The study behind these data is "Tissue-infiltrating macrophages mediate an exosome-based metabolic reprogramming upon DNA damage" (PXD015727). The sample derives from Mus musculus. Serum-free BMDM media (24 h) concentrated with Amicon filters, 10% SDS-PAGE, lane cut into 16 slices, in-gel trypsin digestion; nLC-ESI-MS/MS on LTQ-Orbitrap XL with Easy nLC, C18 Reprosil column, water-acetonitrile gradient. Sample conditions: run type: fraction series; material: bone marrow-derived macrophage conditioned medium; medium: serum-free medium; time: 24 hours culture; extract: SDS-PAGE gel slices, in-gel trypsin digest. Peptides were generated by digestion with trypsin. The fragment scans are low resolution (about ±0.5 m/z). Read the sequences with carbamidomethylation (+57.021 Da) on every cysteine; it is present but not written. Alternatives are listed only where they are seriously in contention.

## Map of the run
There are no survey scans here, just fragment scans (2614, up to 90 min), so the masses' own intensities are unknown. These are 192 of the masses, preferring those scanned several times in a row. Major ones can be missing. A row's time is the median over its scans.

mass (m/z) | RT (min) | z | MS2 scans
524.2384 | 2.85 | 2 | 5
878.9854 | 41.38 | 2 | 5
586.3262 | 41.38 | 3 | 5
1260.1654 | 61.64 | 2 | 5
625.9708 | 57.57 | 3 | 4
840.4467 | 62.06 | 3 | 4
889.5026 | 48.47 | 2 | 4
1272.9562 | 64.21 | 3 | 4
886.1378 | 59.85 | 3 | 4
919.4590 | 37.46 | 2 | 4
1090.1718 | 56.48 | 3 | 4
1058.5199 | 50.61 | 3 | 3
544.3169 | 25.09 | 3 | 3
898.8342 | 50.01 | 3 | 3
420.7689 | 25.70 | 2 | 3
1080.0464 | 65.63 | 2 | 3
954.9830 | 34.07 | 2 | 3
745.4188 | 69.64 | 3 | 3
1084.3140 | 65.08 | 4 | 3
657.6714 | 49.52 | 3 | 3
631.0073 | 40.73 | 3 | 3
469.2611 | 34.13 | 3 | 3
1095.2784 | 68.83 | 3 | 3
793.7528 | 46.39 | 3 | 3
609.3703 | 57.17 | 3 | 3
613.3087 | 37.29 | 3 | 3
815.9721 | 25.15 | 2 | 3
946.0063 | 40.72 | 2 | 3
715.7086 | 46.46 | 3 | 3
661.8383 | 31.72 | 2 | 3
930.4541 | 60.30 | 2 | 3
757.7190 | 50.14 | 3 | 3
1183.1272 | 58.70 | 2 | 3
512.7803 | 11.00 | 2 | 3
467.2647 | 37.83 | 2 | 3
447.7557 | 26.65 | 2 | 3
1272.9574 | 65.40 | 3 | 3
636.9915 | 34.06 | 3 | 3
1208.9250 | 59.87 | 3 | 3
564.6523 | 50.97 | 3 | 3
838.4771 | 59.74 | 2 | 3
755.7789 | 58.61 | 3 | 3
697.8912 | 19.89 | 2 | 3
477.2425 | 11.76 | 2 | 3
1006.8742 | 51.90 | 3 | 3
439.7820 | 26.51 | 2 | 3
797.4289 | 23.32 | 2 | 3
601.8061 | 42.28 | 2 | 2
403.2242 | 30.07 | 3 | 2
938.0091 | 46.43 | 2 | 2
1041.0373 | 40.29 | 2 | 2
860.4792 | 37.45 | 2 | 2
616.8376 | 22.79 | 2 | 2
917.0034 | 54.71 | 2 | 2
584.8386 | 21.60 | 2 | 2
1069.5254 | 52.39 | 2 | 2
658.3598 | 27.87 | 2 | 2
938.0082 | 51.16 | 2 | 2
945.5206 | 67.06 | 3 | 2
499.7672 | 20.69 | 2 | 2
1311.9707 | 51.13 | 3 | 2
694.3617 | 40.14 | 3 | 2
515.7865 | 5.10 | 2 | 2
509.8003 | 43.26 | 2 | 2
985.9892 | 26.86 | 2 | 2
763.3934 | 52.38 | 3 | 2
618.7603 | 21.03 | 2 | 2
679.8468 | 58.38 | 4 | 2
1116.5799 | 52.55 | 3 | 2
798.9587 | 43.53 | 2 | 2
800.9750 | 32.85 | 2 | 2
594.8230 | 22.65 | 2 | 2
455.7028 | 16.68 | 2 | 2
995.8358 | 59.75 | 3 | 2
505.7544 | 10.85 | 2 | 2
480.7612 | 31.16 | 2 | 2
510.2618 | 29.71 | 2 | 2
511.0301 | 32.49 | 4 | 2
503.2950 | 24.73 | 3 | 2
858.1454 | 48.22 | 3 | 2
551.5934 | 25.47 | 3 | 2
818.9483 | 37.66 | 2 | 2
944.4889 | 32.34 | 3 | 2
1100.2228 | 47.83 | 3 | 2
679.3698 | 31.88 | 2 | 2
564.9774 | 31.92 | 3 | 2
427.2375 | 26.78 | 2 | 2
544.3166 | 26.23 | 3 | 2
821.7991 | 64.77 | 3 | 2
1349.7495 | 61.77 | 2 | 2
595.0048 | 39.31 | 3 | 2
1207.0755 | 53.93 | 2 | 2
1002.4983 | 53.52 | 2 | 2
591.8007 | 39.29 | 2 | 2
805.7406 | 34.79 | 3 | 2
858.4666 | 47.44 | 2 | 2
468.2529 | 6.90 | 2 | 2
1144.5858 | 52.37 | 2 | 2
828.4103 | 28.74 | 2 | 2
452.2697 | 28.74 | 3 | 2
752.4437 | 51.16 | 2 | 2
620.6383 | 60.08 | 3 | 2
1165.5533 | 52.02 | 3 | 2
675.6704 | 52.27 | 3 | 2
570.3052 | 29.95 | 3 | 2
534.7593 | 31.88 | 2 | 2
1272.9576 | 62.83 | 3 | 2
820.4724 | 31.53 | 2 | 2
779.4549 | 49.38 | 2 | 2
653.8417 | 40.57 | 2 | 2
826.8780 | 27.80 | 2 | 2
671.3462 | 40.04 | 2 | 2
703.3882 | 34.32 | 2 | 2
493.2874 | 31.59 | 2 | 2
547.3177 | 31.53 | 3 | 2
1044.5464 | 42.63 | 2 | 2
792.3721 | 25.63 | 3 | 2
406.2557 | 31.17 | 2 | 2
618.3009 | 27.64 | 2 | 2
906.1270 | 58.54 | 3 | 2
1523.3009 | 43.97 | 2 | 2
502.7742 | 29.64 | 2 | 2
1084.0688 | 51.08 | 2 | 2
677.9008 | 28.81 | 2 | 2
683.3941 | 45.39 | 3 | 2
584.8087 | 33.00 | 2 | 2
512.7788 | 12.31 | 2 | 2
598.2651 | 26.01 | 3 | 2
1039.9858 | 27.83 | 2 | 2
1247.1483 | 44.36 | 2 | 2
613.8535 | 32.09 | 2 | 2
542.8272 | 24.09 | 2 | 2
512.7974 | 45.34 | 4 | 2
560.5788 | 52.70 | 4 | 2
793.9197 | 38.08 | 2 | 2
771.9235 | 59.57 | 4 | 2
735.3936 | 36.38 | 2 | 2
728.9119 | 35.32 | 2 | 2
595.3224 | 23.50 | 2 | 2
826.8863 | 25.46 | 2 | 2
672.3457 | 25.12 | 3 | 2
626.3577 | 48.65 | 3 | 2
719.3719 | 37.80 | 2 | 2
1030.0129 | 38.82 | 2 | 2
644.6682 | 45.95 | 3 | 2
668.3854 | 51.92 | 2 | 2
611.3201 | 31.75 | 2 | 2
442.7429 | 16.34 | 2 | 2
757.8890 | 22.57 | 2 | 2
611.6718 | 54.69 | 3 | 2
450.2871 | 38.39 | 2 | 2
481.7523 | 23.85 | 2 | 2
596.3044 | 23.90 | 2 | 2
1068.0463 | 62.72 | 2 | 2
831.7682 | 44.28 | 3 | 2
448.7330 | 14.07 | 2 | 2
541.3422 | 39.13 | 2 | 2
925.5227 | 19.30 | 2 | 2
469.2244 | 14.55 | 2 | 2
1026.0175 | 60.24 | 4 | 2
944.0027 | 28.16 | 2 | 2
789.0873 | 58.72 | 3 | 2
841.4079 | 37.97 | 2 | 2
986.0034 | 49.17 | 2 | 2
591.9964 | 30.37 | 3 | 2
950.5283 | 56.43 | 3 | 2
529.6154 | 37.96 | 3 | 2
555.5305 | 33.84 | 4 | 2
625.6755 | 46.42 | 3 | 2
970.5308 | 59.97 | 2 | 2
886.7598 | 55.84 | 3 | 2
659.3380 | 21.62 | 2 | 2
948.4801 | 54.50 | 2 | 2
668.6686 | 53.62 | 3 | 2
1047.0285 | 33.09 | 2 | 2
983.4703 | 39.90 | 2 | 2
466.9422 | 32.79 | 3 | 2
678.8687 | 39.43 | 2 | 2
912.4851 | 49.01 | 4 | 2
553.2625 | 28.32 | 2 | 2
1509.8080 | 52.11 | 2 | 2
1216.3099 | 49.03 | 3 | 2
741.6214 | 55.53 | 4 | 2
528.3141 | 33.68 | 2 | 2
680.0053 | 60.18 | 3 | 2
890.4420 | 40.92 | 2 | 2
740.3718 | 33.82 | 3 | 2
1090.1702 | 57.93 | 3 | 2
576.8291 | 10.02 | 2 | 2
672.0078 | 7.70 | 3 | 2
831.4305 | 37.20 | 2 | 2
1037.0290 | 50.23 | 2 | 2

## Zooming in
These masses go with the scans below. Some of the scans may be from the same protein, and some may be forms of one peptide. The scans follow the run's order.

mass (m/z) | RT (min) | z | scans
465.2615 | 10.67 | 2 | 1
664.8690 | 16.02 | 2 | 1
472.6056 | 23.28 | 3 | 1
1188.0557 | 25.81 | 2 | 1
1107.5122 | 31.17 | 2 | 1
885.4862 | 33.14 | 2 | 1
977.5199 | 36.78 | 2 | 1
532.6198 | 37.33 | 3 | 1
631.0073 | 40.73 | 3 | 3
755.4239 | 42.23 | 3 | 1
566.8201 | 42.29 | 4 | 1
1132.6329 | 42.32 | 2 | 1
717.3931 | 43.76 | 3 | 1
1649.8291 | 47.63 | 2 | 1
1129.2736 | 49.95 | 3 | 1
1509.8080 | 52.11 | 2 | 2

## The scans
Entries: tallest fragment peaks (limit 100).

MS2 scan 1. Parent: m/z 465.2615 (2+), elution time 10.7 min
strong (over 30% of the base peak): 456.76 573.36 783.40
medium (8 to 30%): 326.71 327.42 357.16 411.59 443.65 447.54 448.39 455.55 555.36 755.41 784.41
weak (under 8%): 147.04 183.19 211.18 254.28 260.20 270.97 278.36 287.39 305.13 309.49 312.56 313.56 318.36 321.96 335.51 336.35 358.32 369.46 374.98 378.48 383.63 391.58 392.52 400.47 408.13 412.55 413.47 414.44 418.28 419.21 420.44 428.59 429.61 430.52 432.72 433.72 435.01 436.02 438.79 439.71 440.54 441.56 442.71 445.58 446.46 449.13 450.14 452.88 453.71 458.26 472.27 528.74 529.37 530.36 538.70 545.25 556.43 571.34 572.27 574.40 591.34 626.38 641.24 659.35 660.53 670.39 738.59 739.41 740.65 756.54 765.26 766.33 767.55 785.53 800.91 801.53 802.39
Possible identities:
* NRSNTPIK: 99%
From: Glucose-6-phosphate isomerase (Gpi, P06745)
Peak assignments: 147.04 y1, 357.16 y3, 458.26 y4, 472.27 b4, 545.25 a5, 555.36 b5-H2O or y5-NH3, 573.36 b5, 574.40 b5 M+1, 659.35 y6, 660.53 y6 M+1, 755.41 a7, 765.26 b7-H2O, 766.33 b7-NH3, 783.40 b7, 784.41 b7 M+1

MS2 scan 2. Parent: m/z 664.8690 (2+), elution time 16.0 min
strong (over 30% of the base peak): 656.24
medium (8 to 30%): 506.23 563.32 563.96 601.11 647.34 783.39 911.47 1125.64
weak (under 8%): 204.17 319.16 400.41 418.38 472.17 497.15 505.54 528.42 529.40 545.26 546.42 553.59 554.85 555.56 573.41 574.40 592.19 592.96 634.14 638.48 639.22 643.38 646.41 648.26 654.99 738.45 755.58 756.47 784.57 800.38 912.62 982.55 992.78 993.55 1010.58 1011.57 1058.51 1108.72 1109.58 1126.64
Against scan 1, the neutral mass is about 399.22 Da heavier. The peaks in common include that scan's b5 and b7. Moved by the same mass: that scan's y1 to 546.42 (y5 here), y3 to 756.47 (y7 here).
Possible identities:
* NRSNTPIKVDGK: 99%
From: Glucose-6-phosphate isomerase (Gpi, P06745)
Peak assignments: 204.17 y2, 319.16 y3, 418.38 y4, 506.23 b9²⁺, 528.42 y5-H2O, 546.42 y5, 563.32 b10²⁺, 573.41 b5, 574.40 b5 M+1, 656.24 prec-H2O²⁺, 756.47 y7, 783.39 b7, 784.57 b7 M+1, 911.47 b8, 912.62 b8 M+1, 1010.58 b9, 1011.57 b9 M+1, 1125.64 b10, 1126.64 b10 M+1

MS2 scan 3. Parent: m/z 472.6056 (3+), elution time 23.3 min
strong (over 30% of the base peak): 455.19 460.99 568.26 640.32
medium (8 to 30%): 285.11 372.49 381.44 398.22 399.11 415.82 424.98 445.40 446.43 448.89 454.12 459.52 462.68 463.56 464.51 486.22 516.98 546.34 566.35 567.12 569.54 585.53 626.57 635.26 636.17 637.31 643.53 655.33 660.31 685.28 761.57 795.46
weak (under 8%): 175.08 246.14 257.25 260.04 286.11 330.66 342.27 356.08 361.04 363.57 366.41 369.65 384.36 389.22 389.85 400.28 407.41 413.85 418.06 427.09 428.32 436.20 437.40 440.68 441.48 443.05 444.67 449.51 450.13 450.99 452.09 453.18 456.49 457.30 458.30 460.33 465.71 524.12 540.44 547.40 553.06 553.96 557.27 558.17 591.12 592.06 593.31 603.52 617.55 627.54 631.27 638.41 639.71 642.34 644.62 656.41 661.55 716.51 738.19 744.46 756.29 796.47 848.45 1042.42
Possible identities:
* HFVALSTNTAKVK: 99%
From: Glucose-6-phosphate isomerase (Gpi, P06745)
Peak assignments: 246.14 y2, 285.11 b2, 330.66 y6²⁺, 381.44 y7²⁺, 415.82 y8-H2O²⁺, 424.98 y8²⁺, 445.40 y4, 446.43 y4 M+1, 455.19 b4, 486.22 b9²⁺, 516.98 y10²⁺, 546.34 y5, 547.40 y5 M+1, 566.35 y11²⁺, 568.26 b5, 635.26 b12²⁺, 637.31 b6-H2O, 638.41 b6-H2O M+1, 640.32 y12²⁺, 655.33 b6, 656.41 b6 M+1, 660.31 y6, 756.29 b7, 761.57 y7, 848.45 y8, 1042.42 b10

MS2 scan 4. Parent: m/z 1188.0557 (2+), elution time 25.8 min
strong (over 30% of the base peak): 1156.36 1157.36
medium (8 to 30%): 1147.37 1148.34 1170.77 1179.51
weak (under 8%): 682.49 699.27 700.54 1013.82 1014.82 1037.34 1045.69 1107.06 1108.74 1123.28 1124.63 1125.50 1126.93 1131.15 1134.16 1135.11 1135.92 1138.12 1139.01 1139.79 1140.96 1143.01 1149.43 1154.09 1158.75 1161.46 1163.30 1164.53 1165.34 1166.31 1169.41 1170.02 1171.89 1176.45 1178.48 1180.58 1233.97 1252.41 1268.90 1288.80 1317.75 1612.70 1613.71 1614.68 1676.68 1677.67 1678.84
Possible identities:
* GVEAARDNM(+15.99)FSGSKINYTENR: 90%
From: Glucose-6-phosphate isomerase (Gpi, P06745)
Peak assignments: 699.27 b7, 1045.69 y18²⁺, 1124.63 y9, 1125.50 y9 M+1

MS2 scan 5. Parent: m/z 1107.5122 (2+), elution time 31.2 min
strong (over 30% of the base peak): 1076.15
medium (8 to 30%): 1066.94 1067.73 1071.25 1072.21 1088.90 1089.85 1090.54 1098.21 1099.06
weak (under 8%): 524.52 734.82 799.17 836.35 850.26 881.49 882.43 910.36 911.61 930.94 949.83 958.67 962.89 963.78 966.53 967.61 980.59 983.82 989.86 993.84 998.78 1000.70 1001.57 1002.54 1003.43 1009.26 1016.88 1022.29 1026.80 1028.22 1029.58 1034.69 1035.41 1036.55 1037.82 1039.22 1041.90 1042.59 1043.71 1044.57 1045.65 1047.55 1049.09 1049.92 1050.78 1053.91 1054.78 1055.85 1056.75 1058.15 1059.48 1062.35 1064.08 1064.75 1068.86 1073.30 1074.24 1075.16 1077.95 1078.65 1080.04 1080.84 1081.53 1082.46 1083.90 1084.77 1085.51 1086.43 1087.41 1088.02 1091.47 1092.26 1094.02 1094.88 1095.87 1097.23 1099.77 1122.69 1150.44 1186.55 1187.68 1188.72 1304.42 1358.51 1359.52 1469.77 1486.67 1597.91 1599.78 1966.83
Possible identities:
* FAAYFQQGDM(+15.99)ESNGKYITK: 90%
From: Glucose-6-phosphate isomerase (Gpi, P06745)
Peak assignments: 881.49 y15²⁺, 910.36 y8, 1098.21 prec-H2O²⁺, 1186.55 y10, 1187.68 y10 M+1, 1304.42 b11, 1358.51 y12, 1359.52 y12 M+1, 1486.67 y13, 1966.83 b17

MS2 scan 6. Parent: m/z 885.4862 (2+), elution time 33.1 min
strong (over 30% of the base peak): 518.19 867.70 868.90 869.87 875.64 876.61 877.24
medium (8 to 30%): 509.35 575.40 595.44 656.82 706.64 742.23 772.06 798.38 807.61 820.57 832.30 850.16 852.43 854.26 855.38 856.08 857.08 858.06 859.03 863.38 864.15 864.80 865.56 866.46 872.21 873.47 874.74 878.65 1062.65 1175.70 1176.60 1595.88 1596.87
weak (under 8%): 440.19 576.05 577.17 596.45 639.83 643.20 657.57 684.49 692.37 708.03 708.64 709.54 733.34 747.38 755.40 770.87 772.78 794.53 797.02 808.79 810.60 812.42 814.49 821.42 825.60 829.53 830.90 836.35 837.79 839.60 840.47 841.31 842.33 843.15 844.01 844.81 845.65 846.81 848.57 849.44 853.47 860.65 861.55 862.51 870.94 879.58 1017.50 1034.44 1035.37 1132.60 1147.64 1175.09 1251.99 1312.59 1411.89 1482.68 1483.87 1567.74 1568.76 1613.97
Possible identities:
* INYTEDRAVLHVALR: 99%
From: Glucose-6-phosphate isomerase (Gpi, P06745) (or a close relative)
Peak assignments: 518.19 y9²⁺, 575.40 y10²⁺, 595.44 y5, 596.45 y5 M+1, 656.82 b11²⁺, 706.64 b12²⁺, 708.64 y6, 709.54 y6 M+1, 772.06 y13²⁺, 798.38 b14²⁺, 807.61 y7, 808.79 y7 M+1, 876.61 prec-H2O²⁺, 878.65 y8, 879.58 y8 M+1, 1062.65 b9, 1132.60 y10-NH3, 1147.64 a10, 1175.70 b10, 1176.60 b10 M+1, 1312.59 b11, 1411.89 b12, 1482.68 b13, 1483.87 b13 M+1, 1595.88 b14, 1596.87 b14 M+1

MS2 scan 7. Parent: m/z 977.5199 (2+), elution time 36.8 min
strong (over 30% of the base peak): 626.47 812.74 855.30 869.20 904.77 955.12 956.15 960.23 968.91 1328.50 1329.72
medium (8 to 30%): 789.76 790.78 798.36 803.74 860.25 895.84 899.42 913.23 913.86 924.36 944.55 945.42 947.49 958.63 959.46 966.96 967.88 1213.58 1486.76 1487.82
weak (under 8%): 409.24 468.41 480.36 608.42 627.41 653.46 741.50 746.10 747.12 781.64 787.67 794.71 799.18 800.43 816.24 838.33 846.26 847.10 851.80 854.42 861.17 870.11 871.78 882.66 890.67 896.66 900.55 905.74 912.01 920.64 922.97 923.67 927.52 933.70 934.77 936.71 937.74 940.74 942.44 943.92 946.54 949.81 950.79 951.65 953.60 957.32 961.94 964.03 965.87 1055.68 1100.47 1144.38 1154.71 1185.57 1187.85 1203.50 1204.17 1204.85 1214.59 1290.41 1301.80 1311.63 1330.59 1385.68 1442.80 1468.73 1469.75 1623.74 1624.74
Possible identities:
* GGPRVWFVSNIDGTHIAK: 99%
From: Glucose-6-phosphate isomerase (Gpi, P06745)
Peak assignments: 468.41 y4, 608.42 y6-H2O, 626.47 y6, 627.41 y6 M+1, 653.46 b6, 741.50 y7, 800.43 b7, 812.74 b15²⁺, 854.42 y8, 869.20 b16²⁺, 899.42 b8, 900.55 b8 M+1, 904.77 b17²⁺, 958.63 a9, 968.91 prec-H2O²⁺, 1055.68 y10, 1100.47 b10, 1154.71 y11, 1213.58 b11, 1214.59 b11 M+1, 1301.80 y12, 1311.63 b12-NH3, 1328.50 b12, 1385.68 b13, 1468.73 b14-H2O, 1486.76 b14, 1623.74 b15, 1624.74 b15 M+1

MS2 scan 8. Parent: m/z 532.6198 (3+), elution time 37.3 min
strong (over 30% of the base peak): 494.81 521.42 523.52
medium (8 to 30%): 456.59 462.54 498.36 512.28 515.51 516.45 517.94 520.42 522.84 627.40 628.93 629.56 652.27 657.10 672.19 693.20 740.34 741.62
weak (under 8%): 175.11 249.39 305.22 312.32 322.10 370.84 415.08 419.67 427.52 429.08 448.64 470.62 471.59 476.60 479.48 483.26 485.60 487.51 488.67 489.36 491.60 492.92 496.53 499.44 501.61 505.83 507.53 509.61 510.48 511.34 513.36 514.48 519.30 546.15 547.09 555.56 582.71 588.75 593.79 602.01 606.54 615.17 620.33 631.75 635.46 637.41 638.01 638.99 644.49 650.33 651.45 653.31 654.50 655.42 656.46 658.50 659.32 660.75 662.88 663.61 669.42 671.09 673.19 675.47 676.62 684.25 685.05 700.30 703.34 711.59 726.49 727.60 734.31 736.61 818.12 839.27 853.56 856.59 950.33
Possible identities:
* NPQFQKLLEWHR: 99%
From: Glucose-6-phosphate isomerase (Gpi, P06745)
Peak assignments: 175.11 y1, 462.54 y10³⁺, 494.81 y11³⁺, 498.36 y3, 499.44 y3 M+1, 627.40 y4, 628.93 y9²⁺, 693.20 y10²⁺, 740.34 y5, 741.62 y11²⁺, 853.56 y6, 856.59 b7

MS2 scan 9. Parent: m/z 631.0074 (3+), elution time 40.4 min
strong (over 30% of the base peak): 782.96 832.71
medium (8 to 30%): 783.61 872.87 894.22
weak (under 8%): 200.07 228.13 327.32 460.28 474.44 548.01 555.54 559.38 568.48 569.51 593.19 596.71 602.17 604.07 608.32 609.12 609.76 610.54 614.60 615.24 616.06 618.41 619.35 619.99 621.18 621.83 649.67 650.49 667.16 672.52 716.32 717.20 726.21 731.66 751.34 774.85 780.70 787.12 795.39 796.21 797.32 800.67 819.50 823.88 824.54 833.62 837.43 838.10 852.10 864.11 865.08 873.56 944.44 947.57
Possible identities:
* NLVNKEVM(+15.99)QM(+15.99)LVELAK: 99%
From: Glucose-6-phosphate isomerase (Gpi, P06745)
Peak assignments: 228.13 b2, 327.32 b3, 460.28 y4, 548.01 y9²⁺, 559.38 y5, 610.54 b10²⁺, 667.16 b11²⁺, 672.52 y6, 716.32 b12²⁺, 726.21 y12²⁺, 782.96 y13²⁺, 832.71 y14²⁺, 872.87 b15²⁺, 947.57 y8

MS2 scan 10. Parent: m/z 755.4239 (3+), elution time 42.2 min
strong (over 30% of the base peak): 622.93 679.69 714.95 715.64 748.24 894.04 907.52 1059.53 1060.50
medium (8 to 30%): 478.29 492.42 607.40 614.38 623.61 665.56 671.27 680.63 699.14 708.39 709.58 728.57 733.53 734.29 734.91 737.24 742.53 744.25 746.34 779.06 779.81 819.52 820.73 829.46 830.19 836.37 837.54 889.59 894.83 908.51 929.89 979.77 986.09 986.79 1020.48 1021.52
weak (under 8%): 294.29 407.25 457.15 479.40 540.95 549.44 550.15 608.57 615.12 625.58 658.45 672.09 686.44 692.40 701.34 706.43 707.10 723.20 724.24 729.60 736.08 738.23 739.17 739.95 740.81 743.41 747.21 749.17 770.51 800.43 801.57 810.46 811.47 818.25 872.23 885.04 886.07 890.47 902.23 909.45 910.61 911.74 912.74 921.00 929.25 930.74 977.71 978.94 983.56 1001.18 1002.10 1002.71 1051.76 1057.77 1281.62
Possible identities:
* GLHHKILLANFLAQTEALM(+15.99)K: 99%
From: Glucose-6-phosphate isomerase (Gpi, P06745)
Peak assignments: 294.29 y2, 407.25 y3, 478.29 y4, 479.40 y4 M+1, 492.42 b9²⁺, 549.44 b10²⁺, 607.40 y5, 608.57 y5 M+1, 622.93 b11²⁺, 679.69 b12²⁺, 686.44 b6, 699.14 y18³⁺, 708.39 y6, 709.58 y6 M+1, 714.95 b13²⁺, 733.53 y13²⁺, 779.06 b14²⁺, 829.46 b15²⁺, 836.37 y7, 837.54 y7 M+1, 894.04 b16²⁺, 907.52 y8, 908.51 y8 M+1, 912.74 b8, 929.89 b17²⁺, 983.56 b9, 986.09 b18²⁺, 1020.48 y9, 1021.52 y9 M+1, 1059.53 b19²⁺, 1281.62 y11

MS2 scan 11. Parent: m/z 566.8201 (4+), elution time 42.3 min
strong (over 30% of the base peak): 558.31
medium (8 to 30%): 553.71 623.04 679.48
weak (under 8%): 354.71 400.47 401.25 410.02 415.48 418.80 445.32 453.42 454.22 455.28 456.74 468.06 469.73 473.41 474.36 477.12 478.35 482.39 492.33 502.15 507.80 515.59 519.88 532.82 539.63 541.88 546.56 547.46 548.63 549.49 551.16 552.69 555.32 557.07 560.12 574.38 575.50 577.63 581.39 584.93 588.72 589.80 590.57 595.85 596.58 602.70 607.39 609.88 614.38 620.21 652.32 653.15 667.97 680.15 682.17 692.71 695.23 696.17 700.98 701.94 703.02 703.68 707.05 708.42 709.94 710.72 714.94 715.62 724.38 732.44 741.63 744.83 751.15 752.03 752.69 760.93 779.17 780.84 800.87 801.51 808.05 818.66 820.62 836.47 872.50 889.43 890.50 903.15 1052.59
The same neutral mass as scan 10, at another charge and at about the same time. Shared peaks include that scan's b10²⁺, b11²⁺, b12²⁺, b13²⁺, y5 and y6.
Possible identities:
* GLHHKILLANFLAQTEALM(+15.99)K: 99%
From: Glucose-6-phosphate isomerase (Gpi, P06745)
Peak assignments: 549.49 b10²⁺, 553.71 b15³⁺, 555.32 b5-H2O, 607.39 y5, 623.04 b11²⁺, 679.48 b12²⁺, 708.42 y6, 714.94 b13²⁺, 889.43 y8-H2O, 890.50 y8-H2O M+1

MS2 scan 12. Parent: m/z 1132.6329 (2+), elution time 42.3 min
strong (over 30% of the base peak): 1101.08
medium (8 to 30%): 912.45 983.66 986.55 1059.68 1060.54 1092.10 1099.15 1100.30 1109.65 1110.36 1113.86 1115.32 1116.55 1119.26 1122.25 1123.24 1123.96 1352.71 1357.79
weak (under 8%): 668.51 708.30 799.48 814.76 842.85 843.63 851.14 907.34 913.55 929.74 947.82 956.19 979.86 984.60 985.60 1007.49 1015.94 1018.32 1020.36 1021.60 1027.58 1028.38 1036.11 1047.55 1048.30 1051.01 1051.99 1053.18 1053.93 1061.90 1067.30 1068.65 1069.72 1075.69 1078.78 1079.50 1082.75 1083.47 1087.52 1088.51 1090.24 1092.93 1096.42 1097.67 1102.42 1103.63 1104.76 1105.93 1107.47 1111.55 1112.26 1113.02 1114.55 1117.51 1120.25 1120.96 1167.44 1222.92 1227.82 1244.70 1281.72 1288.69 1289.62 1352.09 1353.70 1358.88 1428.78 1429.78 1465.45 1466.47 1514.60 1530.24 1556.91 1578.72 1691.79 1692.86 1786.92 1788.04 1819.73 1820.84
Same neutral mass as scan 10, at another charge and at about the same time. The peaks in common include that scan's b8, b9, b19²⁺, y6, y8 and y11.
Possible identities:
* GLHHKILLANFLAQTEALM(+15.99)K: 99%
From: Glucose-6-phosphate isomerase (Gpi, P06745)
Peak assignments: 708.30 y6, 799.48 b7, 907.34 y8, 912.45 b8, 913.55 b8 M+1, 983.66 b9, 984.60 b9 M+1, 1059.68 b19²⁺, 1097.67 b10, 1123.96 prec-H2O²⁺, 1244.70 b11, 1281.72 y11, 1352.71 y12, 1353.70 y12 M+1, 1357.79 b12, 1358.88 b12 M+1, 1428.78 b13, 1429.78 b13 M+1, 1556.91 b14, 1786.92 b16, 1788.04 b16 M+1

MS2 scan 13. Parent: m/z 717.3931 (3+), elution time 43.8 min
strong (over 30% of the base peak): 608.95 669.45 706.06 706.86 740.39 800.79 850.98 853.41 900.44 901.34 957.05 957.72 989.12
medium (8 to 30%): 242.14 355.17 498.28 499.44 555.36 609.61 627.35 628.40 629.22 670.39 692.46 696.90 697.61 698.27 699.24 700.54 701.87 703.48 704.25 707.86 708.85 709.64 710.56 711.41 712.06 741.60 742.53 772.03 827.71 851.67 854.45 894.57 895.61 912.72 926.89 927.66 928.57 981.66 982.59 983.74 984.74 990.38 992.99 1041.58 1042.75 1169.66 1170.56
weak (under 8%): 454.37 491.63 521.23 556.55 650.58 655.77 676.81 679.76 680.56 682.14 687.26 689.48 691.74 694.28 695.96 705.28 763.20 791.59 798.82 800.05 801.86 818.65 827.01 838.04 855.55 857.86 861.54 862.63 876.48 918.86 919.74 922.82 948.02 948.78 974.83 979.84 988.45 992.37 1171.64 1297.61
Against scan 8, this peptide measures about 554.32 Da heavier. Shared peaks include scan 8's y3, y4, y5, y6 and y9²⁺.
Possible identities:
* (+42.01)-AALTRNPQFQKLLEWHR: 99%
From: Glucose-6-phosphate isomerase (Gpi, P06745)
Peak assignments: 498.28 y3, 499.44 y3 M+1, 521.23 b9²⁺, 555.36 b5 or y8²⁺, 627.35 y4, 629.22 y9²⁺, 669.45 b6, 670.39 b6 M+1, 696.90 b12-H2O²⁺, 706.06 b12²⁺, 711.41 prec-H2O³⁺, 740.39 y5, 827.01 b14²⁺, 853.41 y6, 854.45 y6 M+1, 894.57 b8, 895.61 b8 M+1, 926.89 y14²⁺, 981.66 y7, 982.59 y7 M+1, 983.74 y15²⁺, 1041.58 b9, 1042.75 b9 M+1, 1169.66 b10, 1170.56 b10 M+1, 1297.61 b11

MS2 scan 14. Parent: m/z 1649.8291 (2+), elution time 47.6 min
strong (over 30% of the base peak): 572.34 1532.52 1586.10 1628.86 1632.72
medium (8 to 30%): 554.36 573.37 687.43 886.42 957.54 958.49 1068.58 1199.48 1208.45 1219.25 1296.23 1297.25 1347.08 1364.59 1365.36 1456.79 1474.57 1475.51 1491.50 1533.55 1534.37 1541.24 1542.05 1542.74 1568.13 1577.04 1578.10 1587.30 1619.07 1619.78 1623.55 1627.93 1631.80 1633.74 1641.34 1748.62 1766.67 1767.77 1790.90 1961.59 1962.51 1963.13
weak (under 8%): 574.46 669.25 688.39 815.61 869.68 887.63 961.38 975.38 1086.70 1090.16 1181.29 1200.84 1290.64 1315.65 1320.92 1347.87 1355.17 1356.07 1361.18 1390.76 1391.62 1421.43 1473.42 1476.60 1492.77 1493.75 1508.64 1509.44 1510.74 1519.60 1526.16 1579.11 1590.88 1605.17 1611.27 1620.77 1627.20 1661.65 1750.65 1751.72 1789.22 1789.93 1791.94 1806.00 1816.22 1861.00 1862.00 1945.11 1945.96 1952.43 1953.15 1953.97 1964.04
Possible identities:
* TFTTQETITNAETAKEWFLEAAKDPSAVAK: 99%
From: Glucose-6-phosphate isomerase (Gpi, P06745)
Peak assignments: 554.36 y6-H2O, 572.34 y6, 573.37 y6 M+1, 669.25 y7-H2O, 687.43 y7, 688.39 y7 M+1, 886.42 y9, 957.54 y10, 958.49 y10 M+1, 1068.58 y11-H2O, 1199.48 y12, 1208.45 b11, 1296.23 y24²⁺, 1421.43 b13-NH3, 1475.51 y27²⁺, 1492.77 b14-NH3, 1493.75 b14-NH3 M+1, 1532.52 y14, 1533.55 y14 M+1, 1541.24 b28²⁺, 1619.78 b15-H2O, 1661.65 y15, 1748.62 b16-H2O, 1766.67 b16, 1767.77 b16 M+1, 1789.93 y16, 1861.00 y17, 1862.00 y17 M+1

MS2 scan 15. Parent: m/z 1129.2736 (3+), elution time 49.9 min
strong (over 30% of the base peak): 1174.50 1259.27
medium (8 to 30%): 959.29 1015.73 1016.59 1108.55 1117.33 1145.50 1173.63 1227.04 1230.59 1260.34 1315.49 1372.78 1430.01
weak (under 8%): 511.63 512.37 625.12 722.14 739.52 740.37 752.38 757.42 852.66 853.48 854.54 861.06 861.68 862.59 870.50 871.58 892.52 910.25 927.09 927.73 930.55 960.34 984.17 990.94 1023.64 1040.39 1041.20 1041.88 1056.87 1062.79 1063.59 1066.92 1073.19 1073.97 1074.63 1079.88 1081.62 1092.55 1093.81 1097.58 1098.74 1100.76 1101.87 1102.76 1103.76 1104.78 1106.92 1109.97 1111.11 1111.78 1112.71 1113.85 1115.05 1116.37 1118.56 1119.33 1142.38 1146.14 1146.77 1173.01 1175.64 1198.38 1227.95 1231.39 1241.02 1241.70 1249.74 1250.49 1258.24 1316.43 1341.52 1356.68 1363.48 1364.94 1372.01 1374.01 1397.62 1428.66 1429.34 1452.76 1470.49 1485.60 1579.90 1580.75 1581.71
Possible identities:
* SITDIINIGIGGSDLGPLM(+15.99)VTEALKPYSKGGPR: 99%
From: Glucose-6-phosphate isomerase (Gpi, P06745)
Peak assignments: 512.37 b5-H2O, 861.68 y8, 862.59 y8 M+1, 870.50 b8, 871.58 b8 M+1, 927.73 b9, 930.55 y17²⁺, 959.29 y18²⁺, 1015.73 y19²⁺, 1073.19 y20²⁺, 1097.58 b11, 1098.74 b11 M+1, 1102.76 y10, 1103.76 y10 M+1, 1145.50 y22²⁺, 1173.63 y11 or y23²⁺, 1230.59 y24²⁺, 1315.49 y26²⁺

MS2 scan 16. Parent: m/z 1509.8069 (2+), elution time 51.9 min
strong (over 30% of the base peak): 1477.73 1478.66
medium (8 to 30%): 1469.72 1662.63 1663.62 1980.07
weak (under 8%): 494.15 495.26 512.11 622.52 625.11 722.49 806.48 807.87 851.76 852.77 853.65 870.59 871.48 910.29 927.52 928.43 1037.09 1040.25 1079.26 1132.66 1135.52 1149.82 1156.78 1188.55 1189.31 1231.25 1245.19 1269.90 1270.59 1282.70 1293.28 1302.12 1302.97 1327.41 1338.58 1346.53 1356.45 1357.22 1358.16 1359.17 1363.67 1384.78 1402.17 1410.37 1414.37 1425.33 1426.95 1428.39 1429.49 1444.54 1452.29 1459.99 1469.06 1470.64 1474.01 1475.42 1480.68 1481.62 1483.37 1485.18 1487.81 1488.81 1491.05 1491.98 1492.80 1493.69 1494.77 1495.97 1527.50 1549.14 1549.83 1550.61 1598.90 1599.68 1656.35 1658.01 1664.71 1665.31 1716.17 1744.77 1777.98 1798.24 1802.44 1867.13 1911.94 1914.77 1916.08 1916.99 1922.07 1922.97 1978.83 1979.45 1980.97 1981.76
Possible identities:
* SITDIINIGIGGSDLGPLM(+15.99)VTEALKPYSK: 99%
From: Glucose-6-phosphate isomerase (Gpi, P06745)
Peak assignments: 494.15 y4, 495.26 y4 M+1, 622.52 y5, 870.59 b8, 871.48 b8 M+1, 1245.19 y24²⁺, 1338.58 b14-H2O, 1356.45 b14, 1469.72 b15, 1470.64 b15 M+1, 1492.80 y13, 1493.69 y13 M+1, 1549.83 y14, 1662.63 y15, 1777.98 y16, 1922.07 y18, 1922.97 y18 M+1, 1978.83 y19

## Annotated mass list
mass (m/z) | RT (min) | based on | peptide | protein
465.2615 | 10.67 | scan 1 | NRSNTPIK | Gpi
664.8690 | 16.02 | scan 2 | NRSNTPIKVDGK | Gpi
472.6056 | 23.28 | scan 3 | HFVALSTNTAKVK | Gpi
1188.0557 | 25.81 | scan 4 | GVEAARDNM(+15.99)FSGSKINYTENR | Gpi
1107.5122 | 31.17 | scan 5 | FAAYFQQGDM(+15.99)ESNGKYITK | Gpi
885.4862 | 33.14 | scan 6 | INYTEDRAVLHVALR | Gpi (or a close relative)
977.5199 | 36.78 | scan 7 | GGPRVWFVSNIDGTHIAK | Gpi
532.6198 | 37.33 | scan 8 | NPQFQKLLEWHR | Gpi
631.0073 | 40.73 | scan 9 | NLVNKEVM(+15.99)QM(+15.99)LVELAK | Gpi
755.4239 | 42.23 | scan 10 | GLHHKILLANFLAQTEALM(+15.99)K | Gpi
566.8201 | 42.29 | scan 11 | GLHHKILLANFLAQTEALM(+15.99)K | Gpi
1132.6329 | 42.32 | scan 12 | GLHHKILLANFLAQTEALM(+15.99)K | Gpi
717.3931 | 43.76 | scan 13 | (+42.01)-AALTRNPQFQKLLEWHR | Gpi
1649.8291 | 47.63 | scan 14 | TFTTQETITNAETAKEWFLEAAKDPSAVAK | Gpi
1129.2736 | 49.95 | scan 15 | SITDIINIGIGGSDLGPLM(+15.99)VTEALKPYSKGGPR | Gpi
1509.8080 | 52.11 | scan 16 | SITDIINIGIGGSDLGPLM(+15.99)VTEALKPYSK | Gpi

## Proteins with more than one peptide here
- Scans 1, 2, 3, 4, 5, 6, 7, 8, 9, 10, 11, 12, 13, 14, 15 and 16: 14 peptides of Glucose-6-phosphate isomerase (Gpi, P06745). These scans cover residues 2-18, 58-73, 76-116, 148-194, 212-254, 348-366 and 419-438 of its 558 residues. 1 of the peptides could also come from a close relative.